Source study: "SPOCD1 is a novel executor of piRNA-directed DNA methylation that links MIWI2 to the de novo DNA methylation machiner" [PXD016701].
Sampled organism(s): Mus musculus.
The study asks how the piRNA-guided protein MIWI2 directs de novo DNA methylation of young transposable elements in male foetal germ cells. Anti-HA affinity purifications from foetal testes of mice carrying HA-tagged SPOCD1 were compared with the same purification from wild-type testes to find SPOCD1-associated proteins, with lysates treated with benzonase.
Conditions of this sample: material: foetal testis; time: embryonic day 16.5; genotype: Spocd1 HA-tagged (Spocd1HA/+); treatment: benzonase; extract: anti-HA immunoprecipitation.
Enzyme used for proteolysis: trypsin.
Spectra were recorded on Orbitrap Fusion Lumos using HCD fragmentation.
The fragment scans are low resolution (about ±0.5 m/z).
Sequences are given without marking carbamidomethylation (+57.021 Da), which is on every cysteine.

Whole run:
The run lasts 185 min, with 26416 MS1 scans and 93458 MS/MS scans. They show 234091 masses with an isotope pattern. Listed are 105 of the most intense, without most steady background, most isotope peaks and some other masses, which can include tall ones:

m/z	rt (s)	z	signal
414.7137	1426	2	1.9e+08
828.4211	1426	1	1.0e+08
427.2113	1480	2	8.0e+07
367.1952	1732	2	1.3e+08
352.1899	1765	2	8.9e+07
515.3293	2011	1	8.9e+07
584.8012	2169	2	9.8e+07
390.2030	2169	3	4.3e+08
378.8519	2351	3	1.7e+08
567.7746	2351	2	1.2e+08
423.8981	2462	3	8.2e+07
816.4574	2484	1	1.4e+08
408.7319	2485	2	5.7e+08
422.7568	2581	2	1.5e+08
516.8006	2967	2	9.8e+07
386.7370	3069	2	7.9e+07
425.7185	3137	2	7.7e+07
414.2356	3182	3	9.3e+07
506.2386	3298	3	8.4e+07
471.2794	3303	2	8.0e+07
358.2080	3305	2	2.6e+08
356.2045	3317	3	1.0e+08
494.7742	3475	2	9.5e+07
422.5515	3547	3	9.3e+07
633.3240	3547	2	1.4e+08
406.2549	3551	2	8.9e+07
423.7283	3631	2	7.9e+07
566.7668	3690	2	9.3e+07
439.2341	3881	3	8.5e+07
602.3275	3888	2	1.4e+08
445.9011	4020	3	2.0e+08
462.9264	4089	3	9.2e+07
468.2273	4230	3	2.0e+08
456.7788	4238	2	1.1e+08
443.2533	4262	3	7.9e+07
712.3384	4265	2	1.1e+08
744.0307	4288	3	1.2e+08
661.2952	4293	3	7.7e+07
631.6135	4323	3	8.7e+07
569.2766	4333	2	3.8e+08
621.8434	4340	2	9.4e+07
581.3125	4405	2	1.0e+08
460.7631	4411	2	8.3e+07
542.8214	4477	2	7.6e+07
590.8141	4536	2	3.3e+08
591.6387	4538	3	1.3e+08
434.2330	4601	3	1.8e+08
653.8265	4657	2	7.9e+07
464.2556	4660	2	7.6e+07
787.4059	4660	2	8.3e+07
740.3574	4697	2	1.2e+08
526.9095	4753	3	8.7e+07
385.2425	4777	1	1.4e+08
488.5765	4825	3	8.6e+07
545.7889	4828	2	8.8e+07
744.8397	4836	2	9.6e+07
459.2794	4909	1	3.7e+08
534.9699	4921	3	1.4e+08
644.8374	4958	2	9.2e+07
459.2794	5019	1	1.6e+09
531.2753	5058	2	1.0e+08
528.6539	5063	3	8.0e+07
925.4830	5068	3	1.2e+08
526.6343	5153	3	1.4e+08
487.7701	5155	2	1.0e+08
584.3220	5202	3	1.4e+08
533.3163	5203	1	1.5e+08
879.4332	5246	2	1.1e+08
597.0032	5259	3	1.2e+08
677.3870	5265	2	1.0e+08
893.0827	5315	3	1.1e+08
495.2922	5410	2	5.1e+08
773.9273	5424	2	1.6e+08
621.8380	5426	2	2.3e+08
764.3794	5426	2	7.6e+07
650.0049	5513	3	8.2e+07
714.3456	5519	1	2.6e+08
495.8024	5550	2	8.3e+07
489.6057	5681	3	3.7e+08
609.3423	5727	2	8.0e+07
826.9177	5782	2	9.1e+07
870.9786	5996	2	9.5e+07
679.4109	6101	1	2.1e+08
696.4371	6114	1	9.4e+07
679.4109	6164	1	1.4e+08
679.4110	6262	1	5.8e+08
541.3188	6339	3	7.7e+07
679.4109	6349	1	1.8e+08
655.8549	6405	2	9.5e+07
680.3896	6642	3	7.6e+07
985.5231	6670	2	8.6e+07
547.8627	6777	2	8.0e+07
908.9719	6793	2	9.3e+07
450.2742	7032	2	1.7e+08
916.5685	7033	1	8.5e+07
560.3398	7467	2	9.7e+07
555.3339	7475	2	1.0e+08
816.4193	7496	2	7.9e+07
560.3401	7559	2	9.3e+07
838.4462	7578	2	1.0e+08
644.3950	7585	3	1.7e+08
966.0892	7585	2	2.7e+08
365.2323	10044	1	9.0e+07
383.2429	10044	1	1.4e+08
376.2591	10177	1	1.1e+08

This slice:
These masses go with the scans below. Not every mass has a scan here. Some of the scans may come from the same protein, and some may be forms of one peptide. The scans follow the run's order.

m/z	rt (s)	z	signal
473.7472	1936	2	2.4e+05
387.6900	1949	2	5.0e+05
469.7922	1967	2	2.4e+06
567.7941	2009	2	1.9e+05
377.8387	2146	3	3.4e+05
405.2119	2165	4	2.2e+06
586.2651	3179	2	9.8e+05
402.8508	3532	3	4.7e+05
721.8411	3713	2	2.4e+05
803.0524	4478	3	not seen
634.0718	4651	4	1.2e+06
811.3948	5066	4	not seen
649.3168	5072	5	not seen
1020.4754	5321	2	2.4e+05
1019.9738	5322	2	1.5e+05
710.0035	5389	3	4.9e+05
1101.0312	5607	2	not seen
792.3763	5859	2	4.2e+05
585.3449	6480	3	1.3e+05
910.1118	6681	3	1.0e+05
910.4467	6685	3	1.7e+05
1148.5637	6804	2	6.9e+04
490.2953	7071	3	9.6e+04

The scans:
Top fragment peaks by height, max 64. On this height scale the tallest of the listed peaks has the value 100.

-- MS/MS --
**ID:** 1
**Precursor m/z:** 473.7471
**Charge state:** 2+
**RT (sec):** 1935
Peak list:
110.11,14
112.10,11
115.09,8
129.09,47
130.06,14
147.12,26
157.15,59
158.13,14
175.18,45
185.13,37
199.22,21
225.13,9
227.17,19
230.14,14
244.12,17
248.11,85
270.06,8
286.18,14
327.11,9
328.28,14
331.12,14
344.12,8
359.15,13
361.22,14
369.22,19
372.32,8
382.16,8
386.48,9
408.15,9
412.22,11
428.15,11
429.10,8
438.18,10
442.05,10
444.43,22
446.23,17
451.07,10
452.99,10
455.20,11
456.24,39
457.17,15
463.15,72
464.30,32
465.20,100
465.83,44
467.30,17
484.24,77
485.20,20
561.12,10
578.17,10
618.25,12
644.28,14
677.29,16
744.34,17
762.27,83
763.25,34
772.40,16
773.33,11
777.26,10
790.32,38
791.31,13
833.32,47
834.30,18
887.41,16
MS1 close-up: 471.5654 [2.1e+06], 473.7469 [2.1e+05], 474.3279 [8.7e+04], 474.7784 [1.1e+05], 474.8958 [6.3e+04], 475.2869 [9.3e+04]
Top hit: RLVDCQR [firm]
Assignments: 175.18 y1, 463.15 y3, 578.17 y4, 677.29 y5, 790.32 y6, 270.06 b2, 369.22 b3, 484.24 b4, 644.28 b5, 772.40 b6, 157.15 y1-H2O, 561.12 y4-NH3, 129.09 a1, 744.34 a6, 485.20 b4 13C, 791.31 y6 13C

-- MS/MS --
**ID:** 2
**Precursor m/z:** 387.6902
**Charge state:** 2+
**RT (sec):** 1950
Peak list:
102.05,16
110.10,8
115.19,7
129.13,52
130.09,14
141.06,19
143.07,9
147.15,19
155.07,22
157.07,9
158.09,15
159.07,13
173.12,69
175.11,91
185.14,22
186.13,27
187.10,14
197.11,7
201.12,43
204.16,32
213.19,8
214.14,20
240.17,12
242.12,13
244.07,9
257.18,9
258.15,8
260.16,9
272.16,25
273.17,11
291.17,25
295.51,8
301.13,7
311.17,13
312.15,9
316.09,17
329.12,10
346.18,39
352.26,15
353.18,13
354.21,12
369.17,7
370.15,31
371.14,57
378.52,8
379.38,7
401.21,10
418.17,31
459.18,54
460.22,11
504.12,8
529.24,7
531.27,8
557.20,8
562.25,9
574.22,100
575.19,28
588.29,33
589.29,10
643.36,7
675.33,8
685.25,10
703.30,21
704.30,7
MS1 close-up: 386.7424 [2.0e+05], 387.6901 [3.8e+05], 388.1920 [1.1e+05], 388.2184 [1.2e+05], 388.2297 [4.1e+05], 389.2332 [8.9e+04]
Top hit: AEDLGNR [firm]
Assignments: 175.11 y1, 346.18 y3, 459.18 y4, 574.22 y5, 703.30 y6, 352.26 y6++, 201.12 b2, 316.09 b3, 157.07 y1-H2O, 158.09 y1-NH3, 272.16 y2-NH3, 329.12 y3-NH3, 557.20 y5-NH3, 173.12 a2, 401.21 a4, 460.22 y4 13C, 575.19 y5 13C, 704.30 y6 13C

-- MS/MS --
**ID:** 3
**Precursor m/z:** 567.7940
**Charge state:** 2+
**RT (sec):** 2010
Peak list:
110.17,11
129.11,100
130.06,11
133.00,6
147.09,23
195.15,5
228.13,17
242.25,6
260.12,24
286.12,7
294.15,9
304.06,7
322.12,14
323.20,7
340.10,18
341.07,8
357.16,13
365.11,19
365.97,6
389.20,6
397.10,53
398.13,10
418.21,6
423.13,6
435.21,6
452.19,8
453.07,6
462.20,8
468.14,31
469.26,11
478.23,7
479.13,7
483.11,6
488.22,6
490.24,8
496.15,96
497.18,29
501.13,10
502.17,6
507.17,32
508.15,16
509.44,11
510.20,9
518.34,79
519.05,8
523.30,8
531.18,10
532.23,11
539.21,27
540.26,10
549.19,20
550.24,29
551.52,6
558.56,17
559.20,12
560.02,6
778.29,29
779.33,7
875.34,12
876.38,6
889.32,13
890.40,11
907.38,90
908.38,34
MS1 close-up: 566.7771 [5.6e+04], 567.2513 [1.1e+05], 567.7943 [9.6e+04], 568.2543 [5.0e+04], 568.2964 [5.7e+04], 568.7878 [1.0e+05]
Top hit: VKECQTELK [firm]
Assignments: 147.09 y1, 260.12 y2, 389.20 y3, 490.24 y4, 778.29 y6, 907.38 y7, 518.34 y8++, 228.13 b2, 357.16 b3, 875.34 b7, 129.11 y1-H2O, 889.32 y7-H2O, 340.10 b3-NH3, 779.33 y6 13C, 876.38 b7 13C, 908.38 y7 13C

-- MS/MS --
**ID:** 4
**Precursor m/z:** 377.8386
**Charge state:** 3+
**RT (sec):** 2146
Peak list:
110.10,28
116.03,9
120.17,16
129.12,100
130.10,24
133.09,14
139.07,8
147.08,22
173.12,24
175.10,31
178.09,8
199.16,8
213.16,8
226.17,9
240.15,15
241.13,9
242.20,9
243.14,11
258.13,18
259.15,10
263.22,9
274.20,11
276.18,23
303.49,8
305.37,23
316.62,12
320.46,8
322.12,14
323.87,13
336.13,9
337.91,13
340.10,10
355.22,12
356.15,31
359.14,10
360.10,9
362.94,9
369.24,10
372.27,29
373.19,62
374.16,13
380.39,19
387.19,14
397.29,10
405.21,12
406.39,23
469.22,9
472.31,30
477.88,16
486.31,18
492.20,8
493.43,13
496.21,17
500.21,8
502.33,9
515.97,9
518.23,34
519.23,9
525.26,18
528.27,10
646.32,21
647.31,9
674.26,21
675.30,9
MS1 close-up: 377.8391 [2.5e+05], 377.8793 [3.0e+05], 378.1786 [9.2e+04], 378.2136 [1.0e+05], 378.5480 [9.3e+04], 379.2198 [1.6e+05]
Top hit: CCSDHVVVR [firm]
Assignments: 175.10 y1, 274.20 y2, 373.19 y3, 472.31 y4, 305.37 y5++, 362.94 y6++, 406.39 y7++, 486.31 y8++, 380.39 b6++, 133.09 a1, 110.10 imm H, 374.16 y3 13C

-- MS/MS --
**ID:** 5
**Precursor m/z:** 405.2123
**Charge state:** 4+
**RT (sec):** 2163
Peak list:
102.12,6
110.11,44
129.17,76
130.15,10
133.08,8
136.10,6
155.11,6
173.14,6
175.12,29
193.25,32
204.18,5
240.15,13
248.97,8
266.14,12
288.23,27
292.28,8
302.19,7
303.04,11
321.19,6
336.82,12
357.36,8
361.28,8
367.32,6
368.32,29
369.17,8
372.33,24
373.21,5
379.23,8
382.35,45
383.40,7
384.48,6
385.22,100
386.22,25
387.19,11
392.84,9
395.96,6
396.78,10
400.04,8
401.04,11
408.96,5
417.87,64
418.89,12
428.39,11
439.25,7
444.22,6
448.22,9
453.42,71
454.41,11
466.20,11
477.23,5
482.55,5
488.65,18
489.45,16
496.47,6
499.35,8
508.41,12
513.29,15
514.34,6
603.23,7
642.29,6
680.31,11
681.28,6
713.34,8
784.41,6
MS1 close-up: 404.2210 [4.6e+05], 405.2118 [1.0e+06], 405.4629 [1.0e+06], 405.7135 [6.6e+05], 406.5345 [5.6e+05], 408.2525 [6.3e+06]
Top hit: HQLSHCAAAEKPLR [firm]
Assignments: 175.12 y1, 288.23 y2, 385.22 y3, 193.25 y3++, 513.29 y4, 642.29 y5, 357.36 y6++, 784.41 y7, 392.84 y7++, 428.39 y8++, 508.41 y9++, 266.14 b2, 379.23 b3, 466.20 b4, 603.23 b5, 302.19 b5++, 382.35 b6++, 417.87 b7++, 453.42 b8++, 367.32 y3-H2O, 361.28 b3-H2O, 448.22 b4-H2O, 713.34 y6 or b13-H2O++, 401.04 precursor-H2O++++, 110.11 imm H, 386.22 y3 13C, 514.34 y4 13C

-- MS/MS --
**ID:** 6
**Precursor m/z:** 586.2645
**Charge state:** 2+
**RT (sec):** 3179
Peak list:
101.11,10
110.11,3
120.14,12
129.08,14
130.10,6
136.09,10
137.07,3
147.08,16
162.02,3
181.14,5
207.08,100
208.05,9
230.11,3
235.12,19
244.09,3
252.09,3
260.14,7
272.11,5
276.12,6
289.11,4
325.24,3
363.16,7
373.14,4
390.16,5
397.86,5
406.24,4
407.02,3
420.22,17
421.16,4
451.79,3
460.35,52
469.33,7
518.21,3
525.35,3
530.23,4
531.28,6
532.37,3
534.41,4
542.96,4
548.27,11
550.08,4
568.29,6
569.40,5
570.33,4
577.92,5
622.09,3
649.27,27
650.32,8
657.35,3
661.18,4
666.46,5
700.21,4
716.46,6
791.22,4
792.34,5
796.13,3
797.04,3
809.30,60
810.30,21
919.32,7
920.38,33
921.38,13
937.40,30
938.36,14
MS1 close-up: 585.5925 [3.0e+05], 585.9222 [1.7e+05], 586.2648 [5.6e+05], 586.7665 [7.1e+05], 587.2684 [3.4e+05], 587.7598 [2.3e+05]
Top hit: SFQCTQCLK [firm]
Assignments: 147.08 y1, 260.14 y2, 420.22 y3, 548.27 y4, 649.27 y5, 809.30 y6, 937.40 y7, 235.12 b2, 363.16 b3, 129.08 y1-H2O, 530.23 y4-H2O, 531.28 y4-NH3, 792.34 y6-NH3, 919.32 y7-H2O, 920.38 y7-NH3, 460.35 y7-H2O++, 207.08 a2, 120.14 imm F, 421.16 y3 13C, 650.32 y5 13C, 810.30 y6 13C, 921.38 y7-NH3 13C, 938.36 y7 13C

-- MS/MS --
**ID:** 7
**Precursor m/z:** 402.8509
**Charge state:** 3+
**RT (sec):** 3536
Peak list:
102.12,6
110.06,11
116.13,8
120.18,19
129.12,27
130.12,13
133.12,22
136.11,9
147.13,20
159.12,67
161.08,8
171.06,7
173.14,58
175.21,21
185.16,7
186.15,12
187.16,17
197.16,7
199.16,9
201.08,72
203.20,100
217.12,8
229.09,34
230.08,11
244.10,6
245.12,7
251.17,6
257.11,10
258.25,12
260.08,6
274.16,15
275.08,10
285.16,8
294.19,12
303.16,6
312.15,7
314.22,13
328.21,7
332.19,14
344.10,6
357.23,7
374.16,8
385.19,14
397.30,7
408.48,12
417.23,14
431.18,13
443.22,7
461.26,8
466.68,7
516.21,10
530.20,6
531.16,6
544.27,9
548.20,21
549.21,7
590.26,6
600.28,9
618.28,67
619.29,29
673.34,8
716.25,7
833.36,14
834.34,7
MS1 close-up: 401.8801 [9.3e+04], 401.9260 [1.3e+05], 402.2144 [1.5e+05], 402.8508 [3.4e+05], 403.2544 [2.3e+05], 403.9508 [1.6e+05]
Top hit: CNVCELHFK [firm]
Assignments: 147.13 y1, 294.19 y2, 431.18 y3, 544.27 y4, 673.34 y5, 833.36 y6, 417.23 y6++, 466.68 y7++, 374.16 b3, 332.19 b5++, 129.12 y1-H2O, 257.11 b2-H2O, 133.12 a1, 110.06 imm H, 120.18 imm F, 834.34 y6 13C

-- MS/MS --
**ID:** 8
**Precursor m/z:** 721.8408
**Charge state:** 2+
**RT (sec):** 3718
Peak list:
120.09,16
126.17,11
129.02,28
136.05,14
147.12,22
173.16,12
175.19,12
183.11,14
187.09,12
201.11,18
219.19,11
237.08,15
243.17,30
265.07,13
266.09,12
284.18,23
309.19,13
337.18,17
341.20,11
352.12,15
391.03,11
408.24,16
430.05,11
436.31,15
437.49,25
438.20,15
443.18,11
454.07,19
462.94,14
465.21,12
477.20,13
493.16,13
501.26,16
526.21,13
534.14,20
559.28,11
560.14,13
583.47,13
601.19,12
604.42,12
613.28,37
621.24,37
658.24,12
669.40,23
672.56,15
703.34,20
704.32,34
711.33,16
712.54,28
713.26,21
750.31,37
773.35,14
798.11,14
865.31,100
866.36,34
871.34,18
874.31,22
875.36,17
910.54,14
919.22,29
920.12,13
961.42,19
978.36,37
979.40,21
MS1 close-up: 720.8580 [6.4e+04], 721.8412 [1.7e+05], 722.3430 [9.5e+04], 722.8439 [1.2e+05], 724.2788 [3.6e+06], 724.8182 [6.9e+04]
Top hit: LSTYLDESGSQSR [firm]
Assignments: 175.19 y1, 477.20 y4, 534.14 y5, 621.24 y6, 750.31 y7, 865.31 y8, 978.36 y9, 201.11 b2, 465.21 b4, 961.42 y9-NH3, 183.11 b2-H2O, 284.18 b3-H2O, 173.16 a2, 136.05 imm Y, 866.36 y8 13C, 979.40 y9 13C

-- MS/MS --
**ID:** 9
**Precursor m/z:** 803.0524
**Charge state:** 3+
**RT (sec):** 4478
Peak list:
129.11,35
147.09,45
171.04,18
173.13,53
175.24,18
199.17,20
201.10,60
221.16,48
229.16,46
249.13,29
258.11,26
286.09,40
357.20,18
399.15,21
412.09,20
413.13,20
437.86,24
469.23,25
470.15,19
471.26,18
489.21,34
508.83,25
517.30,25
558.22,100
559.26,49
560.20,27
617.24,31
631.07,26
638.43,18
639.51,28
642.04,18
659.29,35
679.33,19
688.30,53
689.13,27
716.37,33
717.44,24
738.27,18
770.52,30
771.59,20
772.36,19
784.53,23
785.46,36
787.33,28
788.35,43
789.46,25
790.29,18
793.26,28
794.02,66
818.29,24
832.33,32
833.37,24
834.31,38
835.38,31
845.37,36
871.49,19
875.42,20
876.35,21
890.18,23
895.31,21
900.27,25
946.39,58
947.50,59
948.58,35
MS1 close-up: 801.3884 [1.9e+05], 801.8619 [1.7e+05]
Top hit: RQQM(+15.99)EEQSVELSTEVQSLNR [firm]
Assignments: 489.21 y4, 617.24 y5, 716.37 y6, 845.37 y7, 946.39 y8, 638.43 y11++, 413.13 b3, 818.29 b6, 631.07 b10++, 129.11 a1, 517.30 b8++ or y9++, 688.30 y12++ or b11++

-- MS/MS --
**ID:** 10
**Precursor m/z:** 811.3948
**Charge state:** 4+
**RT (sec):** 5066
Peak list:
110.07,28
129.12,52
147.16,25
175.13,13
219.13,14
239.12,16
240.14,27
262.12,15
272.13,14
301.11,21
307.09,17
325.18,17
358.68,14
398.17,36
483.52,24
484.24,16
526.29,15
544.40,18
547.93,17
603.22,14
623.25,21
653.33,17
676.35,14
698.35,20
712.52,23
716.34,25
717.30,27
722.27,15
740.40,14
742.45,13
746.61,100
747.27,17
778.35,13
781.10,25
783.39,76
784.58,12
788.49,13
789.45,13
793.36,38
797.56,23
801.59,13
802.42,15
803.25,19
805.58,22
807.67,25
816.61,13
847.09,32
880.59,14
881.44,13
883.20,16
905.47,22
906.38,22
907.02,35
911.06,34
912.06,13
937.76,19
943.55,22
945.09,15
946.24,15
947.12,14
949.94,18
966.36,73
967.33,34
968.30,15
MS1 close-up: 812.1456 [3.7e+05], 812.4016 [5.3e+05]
Top hit: IFHQATDLLEHQCVQAEQKPFVCGVCK [firm]
Assignments: 147.16 y1, 307.09 y2, 623.25 y5, 722.27 y6, 966.36 y8, 547.93 y9++, 905.47 y15++, 398.17 b3, 526.29 b4, 698.35 b6, 653.33 b11++, 797.56 b13++, 847.09 b14++, 911.06 b15++, 129.12 y1-H2O, 788.49 b13-H2O++, 717.30 b12++ or b18+++, 110.07 imm H, 967.33 y8 13C

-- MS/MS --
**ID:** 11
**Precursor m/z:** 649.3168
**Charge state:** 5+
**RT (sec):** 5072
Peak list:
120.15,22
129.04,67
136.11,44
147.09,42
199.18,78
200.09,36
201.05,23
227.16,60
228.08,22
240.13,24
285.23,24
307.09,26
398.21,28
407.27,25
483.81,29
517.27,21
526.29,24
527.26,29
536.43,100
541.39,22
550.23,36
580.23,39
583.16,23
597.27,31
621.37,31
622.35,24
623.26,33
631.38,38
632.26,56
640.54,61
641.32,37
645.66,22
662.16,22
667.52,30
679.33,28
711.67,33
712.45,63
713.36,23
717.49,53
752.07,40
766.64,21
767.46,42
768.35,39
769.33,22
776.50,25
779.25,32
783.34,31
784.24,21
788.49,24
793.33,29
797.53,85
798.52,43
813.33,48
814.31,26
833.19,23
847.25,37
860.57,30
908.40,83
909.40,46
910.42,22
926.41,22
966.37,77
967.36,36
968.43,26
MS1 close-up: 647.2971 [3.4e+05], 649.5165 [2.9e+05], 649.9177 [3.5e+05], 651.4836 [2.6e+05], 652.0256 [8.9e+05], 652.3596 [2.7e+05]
Same neutral mass as scan 10, in a different charge state and at about the same time. The peaks in common include that scan's b3, b4, b13++, b14++, y1, y2, y5 and y8.
Top hit: IFHQATDLLEHQCVQAEQKPFVCGVCK [firm]
Assignments: 147.09 y1, 307.09 y2, 623.26 y5, 966.37 y8, 483.81 y8++, 398.21 b3, 526.29 b4, 597.27 b5, 813.33 b7, 407.27 b7++, 926.41 b8, 717.49 b12++, 797.53 b13++, 847.25 b14++, 631.38 b16+++, 129.04 y1-H2O, 788.49 b13-H2O++, 645.66 precursor-H2O^5, 120.15 imm F, 814.31 b7 13C, 967.36 y8 13C

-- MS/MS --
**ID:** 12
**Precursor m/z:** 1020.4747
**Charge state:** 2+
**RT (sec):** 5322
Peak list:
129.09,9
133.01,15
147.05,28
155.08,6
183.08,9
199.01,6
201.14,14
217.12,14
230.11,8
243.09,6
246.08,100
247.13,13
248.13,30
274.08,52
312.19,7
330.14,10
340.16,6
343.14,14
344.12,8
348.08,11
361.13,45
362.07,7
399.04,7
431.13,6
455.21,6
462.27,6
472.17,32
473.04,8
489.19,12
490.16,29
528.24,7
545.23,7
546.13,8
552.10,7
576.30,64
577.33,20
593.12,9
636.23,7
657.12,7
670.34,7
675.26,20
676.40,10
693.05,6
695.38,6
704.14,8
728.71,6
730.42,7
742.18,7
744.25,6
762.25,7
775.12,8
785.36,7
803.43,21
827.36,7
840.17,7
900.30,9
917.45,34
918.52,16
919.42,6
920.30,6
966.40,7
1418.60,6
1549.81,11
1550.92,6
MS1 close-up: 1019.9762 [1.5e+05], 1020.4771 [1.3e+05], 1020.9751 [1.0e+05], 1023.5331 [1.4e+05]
Top hit: CLSEMTDEGVNQVSQITK at M+1 [firm]
Assignments: 147.05 y1, 248.13 y2, 489.19 y4, 576.30 y5, 675.26 y6, 803.43 y7, 917.45 y8, 1418.60 y13, 1549.81 y14, 274.08 b2, 490.16 b4, 966.40 b8, 129.09 y1-H2O, 230.11 y2-H2O, 785.36 y7-H2O, 528.24 y10-H2O++, 343.14 b3-H2O, 472.17 b4-H2O, 704.14 b6-H2O, 133.01 a1, 246.08 a2, 462.27 a4, 593.12 a5, 361.13 b3 or y3, 473.04 b4-H2O 13C, 577.33 y5 13C, 676.40 y6 13C, 918.52 y8 13C, 1550.92 y14 13C

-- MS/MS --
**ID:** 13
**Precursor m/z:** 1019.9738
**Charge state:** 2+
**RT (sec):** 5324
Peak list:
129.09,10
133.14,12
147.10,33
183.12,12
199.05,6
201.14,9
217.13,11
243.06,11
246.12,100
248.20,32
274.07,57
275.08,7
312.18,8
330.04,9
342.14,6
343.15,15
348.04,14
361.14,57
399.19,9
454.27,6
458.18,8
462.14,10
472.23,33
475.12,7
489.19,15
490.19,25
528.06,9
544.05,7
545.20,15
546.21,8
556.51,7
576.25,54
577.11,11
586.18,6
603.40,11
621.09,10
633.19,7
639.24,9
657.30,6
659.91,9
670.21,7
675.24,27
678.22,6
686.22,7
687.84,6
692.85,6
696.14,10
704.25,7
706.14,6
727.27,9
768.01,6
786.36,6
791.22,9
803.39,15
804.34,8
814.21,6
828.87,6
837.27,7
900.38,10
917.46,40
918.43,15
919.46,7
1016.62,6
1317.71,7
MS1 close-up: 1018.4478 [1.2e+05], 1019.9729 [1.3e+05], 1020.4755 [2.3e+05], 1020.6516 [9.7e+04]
Top hit: CLSEMTDEGVNQVSQITK [firm]
Assignments: 147.10 y1, 248.20 y2, 489.19 y4, 576.25 y5, 675.24 y6, 803.39 y7, 917.46 y8, 1016.62 y9, 1317.71 y12, 274.07 b2, 490.19 b4, 621.09 b5, 837.27 b7, 129.09 y1-H2O, 657.30 y6-H2O, 786.36 y7-NH3, 900.38 y8-NH3, 704.25 b6-H2O, 133.14 a1, 246.12 a2, 462.14 a4, 343.15 y3-H2O or b3-H2O, 361.14 b3 or y3, 472.23 b4-H2O or y4-NH3, 577.11 y5 13C, 804.34 y7 13C, 918.43 y8 13C

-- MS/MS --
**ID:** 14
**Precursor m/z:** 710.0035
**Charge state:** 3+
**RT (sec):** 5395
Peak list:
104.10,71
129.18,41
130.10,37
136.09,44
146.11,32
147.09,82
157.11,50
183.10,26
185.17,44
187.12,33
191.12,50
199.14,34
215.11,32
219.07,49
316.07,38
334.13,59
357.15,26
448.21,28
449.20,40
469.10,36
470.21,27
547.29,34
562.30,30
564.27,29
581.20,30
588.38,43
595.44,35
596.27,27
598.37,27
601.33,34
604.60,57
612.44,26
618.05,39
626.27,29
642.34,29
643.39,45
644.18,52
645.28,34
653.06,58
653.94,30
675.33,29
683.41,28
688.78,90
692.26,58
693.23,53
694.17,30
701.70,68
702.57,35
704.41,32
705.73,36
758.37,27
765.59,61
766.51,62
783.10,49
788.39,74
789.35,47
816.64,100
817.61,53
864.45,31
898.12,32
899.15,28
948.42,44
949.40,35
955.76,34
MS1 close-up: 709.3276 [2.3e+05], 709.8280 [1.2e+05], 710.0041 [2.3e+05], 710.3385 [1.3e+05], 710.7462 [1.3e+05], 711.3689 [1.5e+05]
Top hit: MSDYTIIENICPKDDSVK [firm]
Assignments: 147.09 y1, 448.21 y4, 788.39 y7, 948.42 y8, 588.38 y10++, 653.06 y11++, 816.64 y14++, 898.12 y15++, 955.76 y16++, 219.07 b2, 334.13 b3, 191.12 a2, 104.10 imm M, 136.09 imm Y, 789.35 y7 13C

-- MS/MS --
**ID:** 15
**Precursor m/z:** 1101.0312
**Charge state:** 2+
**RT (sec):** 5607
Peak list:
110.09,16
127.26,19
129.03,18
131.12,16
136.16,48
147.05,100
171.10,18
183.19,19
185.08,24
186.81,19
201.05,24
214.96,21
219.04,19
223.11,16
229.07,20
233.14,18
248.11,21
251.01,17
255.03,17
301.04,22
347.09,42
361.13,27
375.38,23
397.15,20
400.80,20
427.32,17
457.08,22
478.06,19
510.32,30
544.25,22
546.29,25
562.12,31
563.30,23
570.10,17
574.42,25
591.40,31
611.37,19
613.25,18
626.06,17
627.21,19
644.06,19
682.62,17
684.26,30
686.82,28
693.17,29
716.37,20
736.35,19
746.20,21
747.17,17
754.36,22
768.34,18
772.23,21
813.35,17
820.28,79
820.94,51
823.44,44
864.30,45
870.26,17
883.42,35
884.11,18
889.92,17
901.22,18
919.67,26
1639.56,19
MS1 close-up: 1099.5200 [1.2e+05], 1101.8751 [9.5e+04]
Top hit: (-17.03)-QISYSPGICSIEHQQEITK [firm]
Assignments: 147.05 y1, 248.11 y2, 361.13 y3, 746.20 y6, 883.42 y7, 686.82 y11++, 1639.56 y14, 820.28 y14++, 864.30 y15++, 562.12 b5, 716.37 b7, 129.03 y1-H2O, 457.08 b4-H2O, 544.25 b5-H2O, 110.09 imm H, 136.16 imm Y

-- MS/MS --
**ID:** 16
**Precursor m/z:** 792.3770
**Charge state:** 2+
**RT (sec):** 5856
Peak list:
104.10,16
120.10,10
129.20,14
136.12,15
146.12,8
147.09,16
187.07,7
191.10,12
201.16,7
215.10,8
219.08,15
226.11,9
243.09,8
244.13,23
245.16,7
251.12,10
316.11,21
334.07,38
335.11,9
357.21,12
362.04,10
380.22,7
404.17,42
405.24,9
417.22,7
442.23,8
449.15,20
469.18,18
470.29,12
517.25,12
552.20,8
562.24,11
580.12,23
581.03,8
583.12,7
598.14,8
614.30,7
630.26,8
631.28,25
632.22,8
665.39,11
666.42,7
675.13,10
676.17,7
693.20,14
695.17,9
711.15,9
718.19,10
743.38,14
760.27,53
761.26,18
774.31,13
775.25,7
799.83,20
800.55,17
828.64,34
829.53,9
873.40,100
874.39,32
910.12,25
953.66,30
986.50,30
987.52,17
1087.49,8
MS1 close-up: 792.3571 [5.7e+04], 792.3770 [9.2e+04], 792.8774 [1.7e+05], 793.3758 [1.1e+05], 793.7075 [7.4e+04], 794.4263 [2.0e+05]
Relative to scan 14, the neutral mass is about 544.25 Da lighter. The peaks in common include that scan's b2, b3 and y1. Moved by the same mass: scan 14's y7 to 244.13 (y2 here), y8 to 404.17 (y3 here).
Top hit: MSDYTIIENICPK [firm]
Assignments: 147.09 y1, 244.13 y2, 404.17 y3, 517.25 y4, 631.28 y5, 760.27 y6, 873.40 y7, 986.50 y8, 1087.49 y9, 219.08 b2, 334.07 b3, 598.14 b5, 711.15 b6, 226.11 y2-H2O, 614.30 y5-NH3, 201.16 b2-H2O, 316.11 b3-H2O, 580.12 b5-H2O, 693.20 b6-H2O, 191.10 a2, 469.18 a4, 136.12 imm Y, 405.24 y3 13C, 581.03 b5-H2O 13C, 632.22 y5 13C, 761.26 y6 13C, 874.39 y7 13C, 987.52 y8 13C

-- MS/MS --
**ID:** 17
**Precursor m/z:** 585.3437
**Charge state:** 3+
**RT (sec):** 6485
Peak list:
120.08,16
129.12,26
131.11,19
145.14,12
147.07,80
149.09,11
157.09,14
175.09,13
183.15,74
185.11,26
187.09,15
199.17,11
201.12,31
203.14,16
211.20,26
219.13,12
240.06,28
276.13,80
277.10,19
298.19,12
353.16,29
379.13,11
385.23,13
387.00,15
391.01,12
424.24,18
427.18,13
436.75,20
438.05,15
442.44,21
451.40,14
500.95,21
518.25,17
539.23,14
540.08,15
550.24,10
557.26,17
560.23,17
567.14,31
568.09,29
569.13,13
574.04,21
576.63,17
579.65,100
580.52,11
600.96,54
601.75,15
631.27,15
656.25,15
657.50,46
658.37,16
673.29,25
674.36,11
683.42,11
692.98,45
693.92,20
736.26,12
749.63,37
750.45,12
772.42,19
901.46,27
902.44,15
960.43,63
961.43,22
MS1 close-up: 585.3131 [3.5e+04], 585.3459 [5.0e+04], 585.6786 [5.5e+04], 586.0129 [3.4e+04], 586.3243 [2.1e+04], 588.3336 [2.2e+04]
Top hit: QQLALSLVEVLQKER [firm]
Assignments: 175.09 y1, 560.23 y4, 673.29 y5, 772.42 y6, 901.46 y7, 451.40 y7++, 500.95 y8++, 557.26 y9++, 600.96 y10++, 657.50 y11++, 692.98 y12++, 749.63 y13++, 427.18 b8++, 157.09 y1-H2O, 240.06 b2-NH3, 353.16 b3-NH3, 424.24 b4-NH3, 579.65 precursor-H2O+++, 674.36 y5 13C, 902.44 y7 13C

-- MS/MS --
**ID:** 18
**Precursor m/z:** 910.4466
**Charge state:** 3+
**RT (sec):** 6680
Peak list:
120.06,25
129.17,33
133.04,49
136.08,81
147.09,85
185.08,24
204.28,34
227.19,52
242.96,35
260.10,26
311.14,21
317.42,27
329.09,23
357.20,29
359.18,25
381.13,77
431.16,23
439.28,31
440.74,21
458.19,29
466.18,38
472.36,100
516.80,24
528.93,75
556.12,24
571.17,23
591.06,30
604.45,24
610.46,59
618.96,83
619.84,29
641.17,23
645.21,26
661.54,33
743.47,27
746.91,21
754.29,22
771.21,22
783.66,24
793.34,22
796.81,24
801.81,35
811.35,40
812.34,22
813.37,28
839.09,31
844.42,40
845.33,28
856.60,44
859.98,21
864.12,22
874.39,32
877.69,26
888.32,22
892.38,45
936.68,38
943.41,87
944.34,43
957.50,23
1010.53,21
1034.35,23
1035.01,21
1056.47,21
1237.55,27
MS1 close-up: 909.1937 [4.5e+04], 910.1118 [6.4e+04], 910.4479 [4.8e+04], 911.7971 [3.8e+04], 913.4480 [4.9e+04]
Top hit: GPAGPGPGPGVVLYLCPEAQCGQTFAK at M+1 [good]
Assignments: 147.09 y1, 466.18 y4, 811.35 y7, 1010.53 y9, 618.96 y11++, 844.42 b11, 1056.47 b13, 528.93 b13++, 610.46 b14++, 859.98 b18++, 129.17 y1-H2O, 793.34 y7-H2O, 943.41 b12 or y16++, 120.06 imm F, 136.08 imm Y, 812.34 y7 13C, 845.33 b11 13C

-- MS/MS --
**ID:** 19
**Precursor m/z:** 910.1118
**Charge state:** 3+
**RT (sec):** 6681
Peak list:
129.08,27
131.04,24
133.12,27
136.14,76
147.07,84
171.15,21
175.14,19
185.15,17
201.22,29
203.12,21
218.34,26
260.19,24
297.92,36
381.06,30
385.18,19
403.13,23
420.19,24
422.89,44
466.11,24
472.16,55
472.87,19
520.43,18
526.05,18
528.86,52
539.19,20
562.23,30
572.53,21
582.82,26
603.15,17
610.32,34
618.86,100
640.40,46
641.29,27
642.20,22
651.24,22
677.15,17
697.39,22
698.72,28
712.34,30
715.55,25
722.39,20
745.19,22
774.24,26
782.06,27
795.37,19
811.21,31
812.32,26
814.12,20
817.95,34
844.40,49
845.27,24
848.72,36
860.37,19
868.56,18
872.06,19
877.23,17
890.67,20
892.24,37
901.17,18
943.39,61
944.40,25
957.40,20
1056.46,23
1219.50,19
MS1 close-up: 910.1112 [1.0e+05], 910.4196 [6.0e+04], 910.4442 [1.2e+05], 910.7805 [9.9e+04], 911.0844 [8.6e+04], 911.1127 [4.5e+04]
Top hit: GPAGPGPGPGVVLYLCPEAQCGQTFAK [firm]
Assignments: 147.07 y1, 218.34 y2, 466.11 y4, 297.92 y5++, 651.24 y6, 811.21 y7, 618.86 y11++, 745.19 b10, 844.40 b11, 422.89 b11++, 1056.46 b13, 528.86 b13++, 610.32 b14++, 795.37 b17++, 860.37 b18++, 129.08 y1-H2O, 943.39 b12 or y16++, 1219.50 b14 or y11-NH3, 136.14 imm Y, 845.27 b11 13C

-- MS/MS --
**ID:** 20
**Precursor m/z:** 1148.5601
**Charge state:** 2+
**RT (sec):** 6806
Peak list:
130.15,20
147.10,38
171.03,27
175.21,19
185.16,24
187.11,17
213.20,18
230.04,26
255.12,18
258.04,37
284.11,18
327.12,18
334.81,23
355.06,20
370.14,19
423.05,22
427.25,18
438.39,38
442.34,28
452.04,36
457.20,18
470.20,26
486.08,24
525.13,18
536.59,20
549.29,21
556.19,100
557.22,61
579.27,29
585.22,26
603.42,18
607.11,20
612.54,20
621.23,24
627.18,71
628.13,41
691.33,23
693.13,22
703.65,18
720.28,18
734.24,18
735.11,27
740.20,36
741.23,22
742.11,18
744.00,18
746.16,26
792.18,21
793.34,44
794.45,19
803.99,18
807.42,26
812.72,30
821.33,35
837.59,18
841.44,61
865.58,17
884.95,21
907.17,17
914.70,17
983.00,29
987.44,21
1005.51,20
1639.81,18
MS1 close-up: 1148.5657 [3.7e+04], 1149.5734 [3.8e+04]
Top hit: WALDN(+0.98)GYSPVTSYTIAPVANR [fair]
Assignments: 175.21 y1, 556.19 y5, 627.18 y6, 740.20 y7, 841.44 y8, 258.04 b2, 486.08 b4, 821.33 b7, 1005.51 b9, 230.04 a2, 793.34 a7, 987.44 b9-H2O or y9-NH3, 741.23 y7 13C

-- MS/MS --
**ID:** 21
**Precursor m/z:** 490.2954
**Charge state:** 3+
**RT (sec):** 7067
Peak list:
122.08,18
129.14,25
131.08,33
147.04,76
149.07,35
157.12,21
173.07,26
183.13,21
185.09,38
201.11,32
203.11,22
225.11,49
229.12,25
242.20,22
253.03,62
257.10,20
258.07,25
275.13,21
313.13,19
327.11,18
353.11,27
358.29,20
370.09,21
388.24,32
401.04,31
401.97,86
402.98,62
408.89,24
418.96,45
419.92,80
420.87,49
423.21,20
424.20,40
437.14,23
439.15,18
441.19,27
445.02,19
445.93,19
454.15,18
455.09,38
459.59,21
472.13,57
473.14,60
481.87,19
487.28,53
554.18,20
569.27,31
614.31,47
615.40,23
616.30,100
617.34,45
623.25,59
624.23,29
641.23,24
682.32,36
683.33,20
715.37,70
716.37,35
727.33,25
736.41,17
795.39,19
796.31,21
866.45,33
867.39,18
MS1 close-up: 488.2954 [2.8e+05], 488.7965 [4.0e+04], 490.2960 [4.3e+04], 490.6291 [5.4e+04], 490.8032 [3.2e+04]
Compared with scan 17, this peptide measures about 285.14 Da lighter. Shifted by that mass, divided by the ion's charge: that scan's y4 to 275.13 (y2 here), y5 to 388.24 (y3 here), y6 to 487.28 (y4 here), y7 to 616.30 (y5 here), y8++ to 358.29 (y6++ here).
Top hit: QQLALSLVEVLQK [firm]
Assignments: 147.04 y1, 275.13 y2, 388.24 y3, 487.28 y4, 616.30 y5, 715.37 y6, 358.29 y6++, 257.10 b2, 370.09 b3, 441.19 b4, 554.18 b5, 641.23 b6, 258.07 y2-NH3, 353.11 b3-NH3, 423.21 b4-H2O, 424.20 b4-NH3, 736.41 b7-H2O, 229.12 a2, 617.34 y5 13C, 716.37 y6 13C

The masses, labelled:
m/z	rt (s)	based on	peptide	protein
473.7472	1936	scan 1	RLVDCQR	Rad50
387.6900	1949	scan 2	AEDLGNR	Focad
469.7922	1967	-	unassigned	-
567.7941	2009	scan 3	VKECQTELK	Rad50
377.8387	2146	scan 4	CCSDHVVVR	Focad
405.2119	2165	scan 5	HQLSHCAAAEKPLR	Znf319
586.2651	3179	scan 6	SFQCTQCLK	Znf319
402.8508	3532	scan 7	CNVCELHFK	Znf319
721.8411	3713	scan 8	LSTYLDESGSQSR	Focad
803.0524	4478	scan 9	RQQM(+15.99)EEQSVELSTEVQSLNR	Rad50
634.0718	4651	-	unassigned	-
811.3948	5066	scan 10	IFHQATDLLEHQCVQAEQKPFVCGVCK	Znf319
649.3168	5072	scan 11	IFHQATDLLEHQCVQAEQKPFVCGVCK	Znf319
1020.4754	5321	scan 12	CLSEMTDEGVNQVSQITK at M+1	Focad
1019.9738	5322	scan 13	CLSEMTDEGVNQVSQITK	Focad
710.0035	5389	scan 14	MSDYTIIENICPKDDSVK	Tgfbr3
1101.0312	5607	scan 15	(-17.03)-QISYSPGICSIEHQQEITK	Cdc42bpa
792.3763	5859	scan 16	MSDYTIIENICPK	Tgfbr3
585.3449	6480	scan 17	QQLALSLVEVLQKER	Focad
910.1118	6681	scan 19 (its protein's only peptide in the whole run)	GPAGPGPGPGVVLYLCPEAQCGQTFAK	Zxdb (rests on one peptide)
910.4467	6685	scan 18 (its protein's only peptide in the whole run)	GPAGPGPGPGVVLYLCPEAQCGQTFAK at M+1	Zxdb (rests on one peptide)
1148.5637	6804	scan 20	WALDN(+0.98)GYSPVTSYTIAPVANR (uncertain)	Tgfbr3, if the peptide is right
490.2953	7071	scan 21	QQLALSLVEVLQK	Focad

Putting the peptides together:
- Scans 1, 3 and 9: 3 peptides of DNA repair protein RAD50 (Rad50, P70388). These scans cover residues 203-211, 321-327 and 884-903 of its 1312 residues.
- Scans 2, 4, 8, 12, 13, 17 and 21: 6 peptides of Focadhesin (Focad, A2AKG8). These scans cover residues 55-63, 378-392, 1166-1178, 1245-1251 and 1556-1573 of its 1798 residues.
- Scans 5, 6, 7, 10 and 11: 4 peptides of Zinc finger protein 319 (Znf319, Q9ERR8). These scans cover residues 102-137, 288-296 and 445-458 of its 581 residues.
- Scans 14 and 16: 2 peptides of Transforming growth factor beta receptor type 3 (Tgfbr3, O88393). These scans cover residues 649-666 of its 850 residues. Scan 20 may belong here too.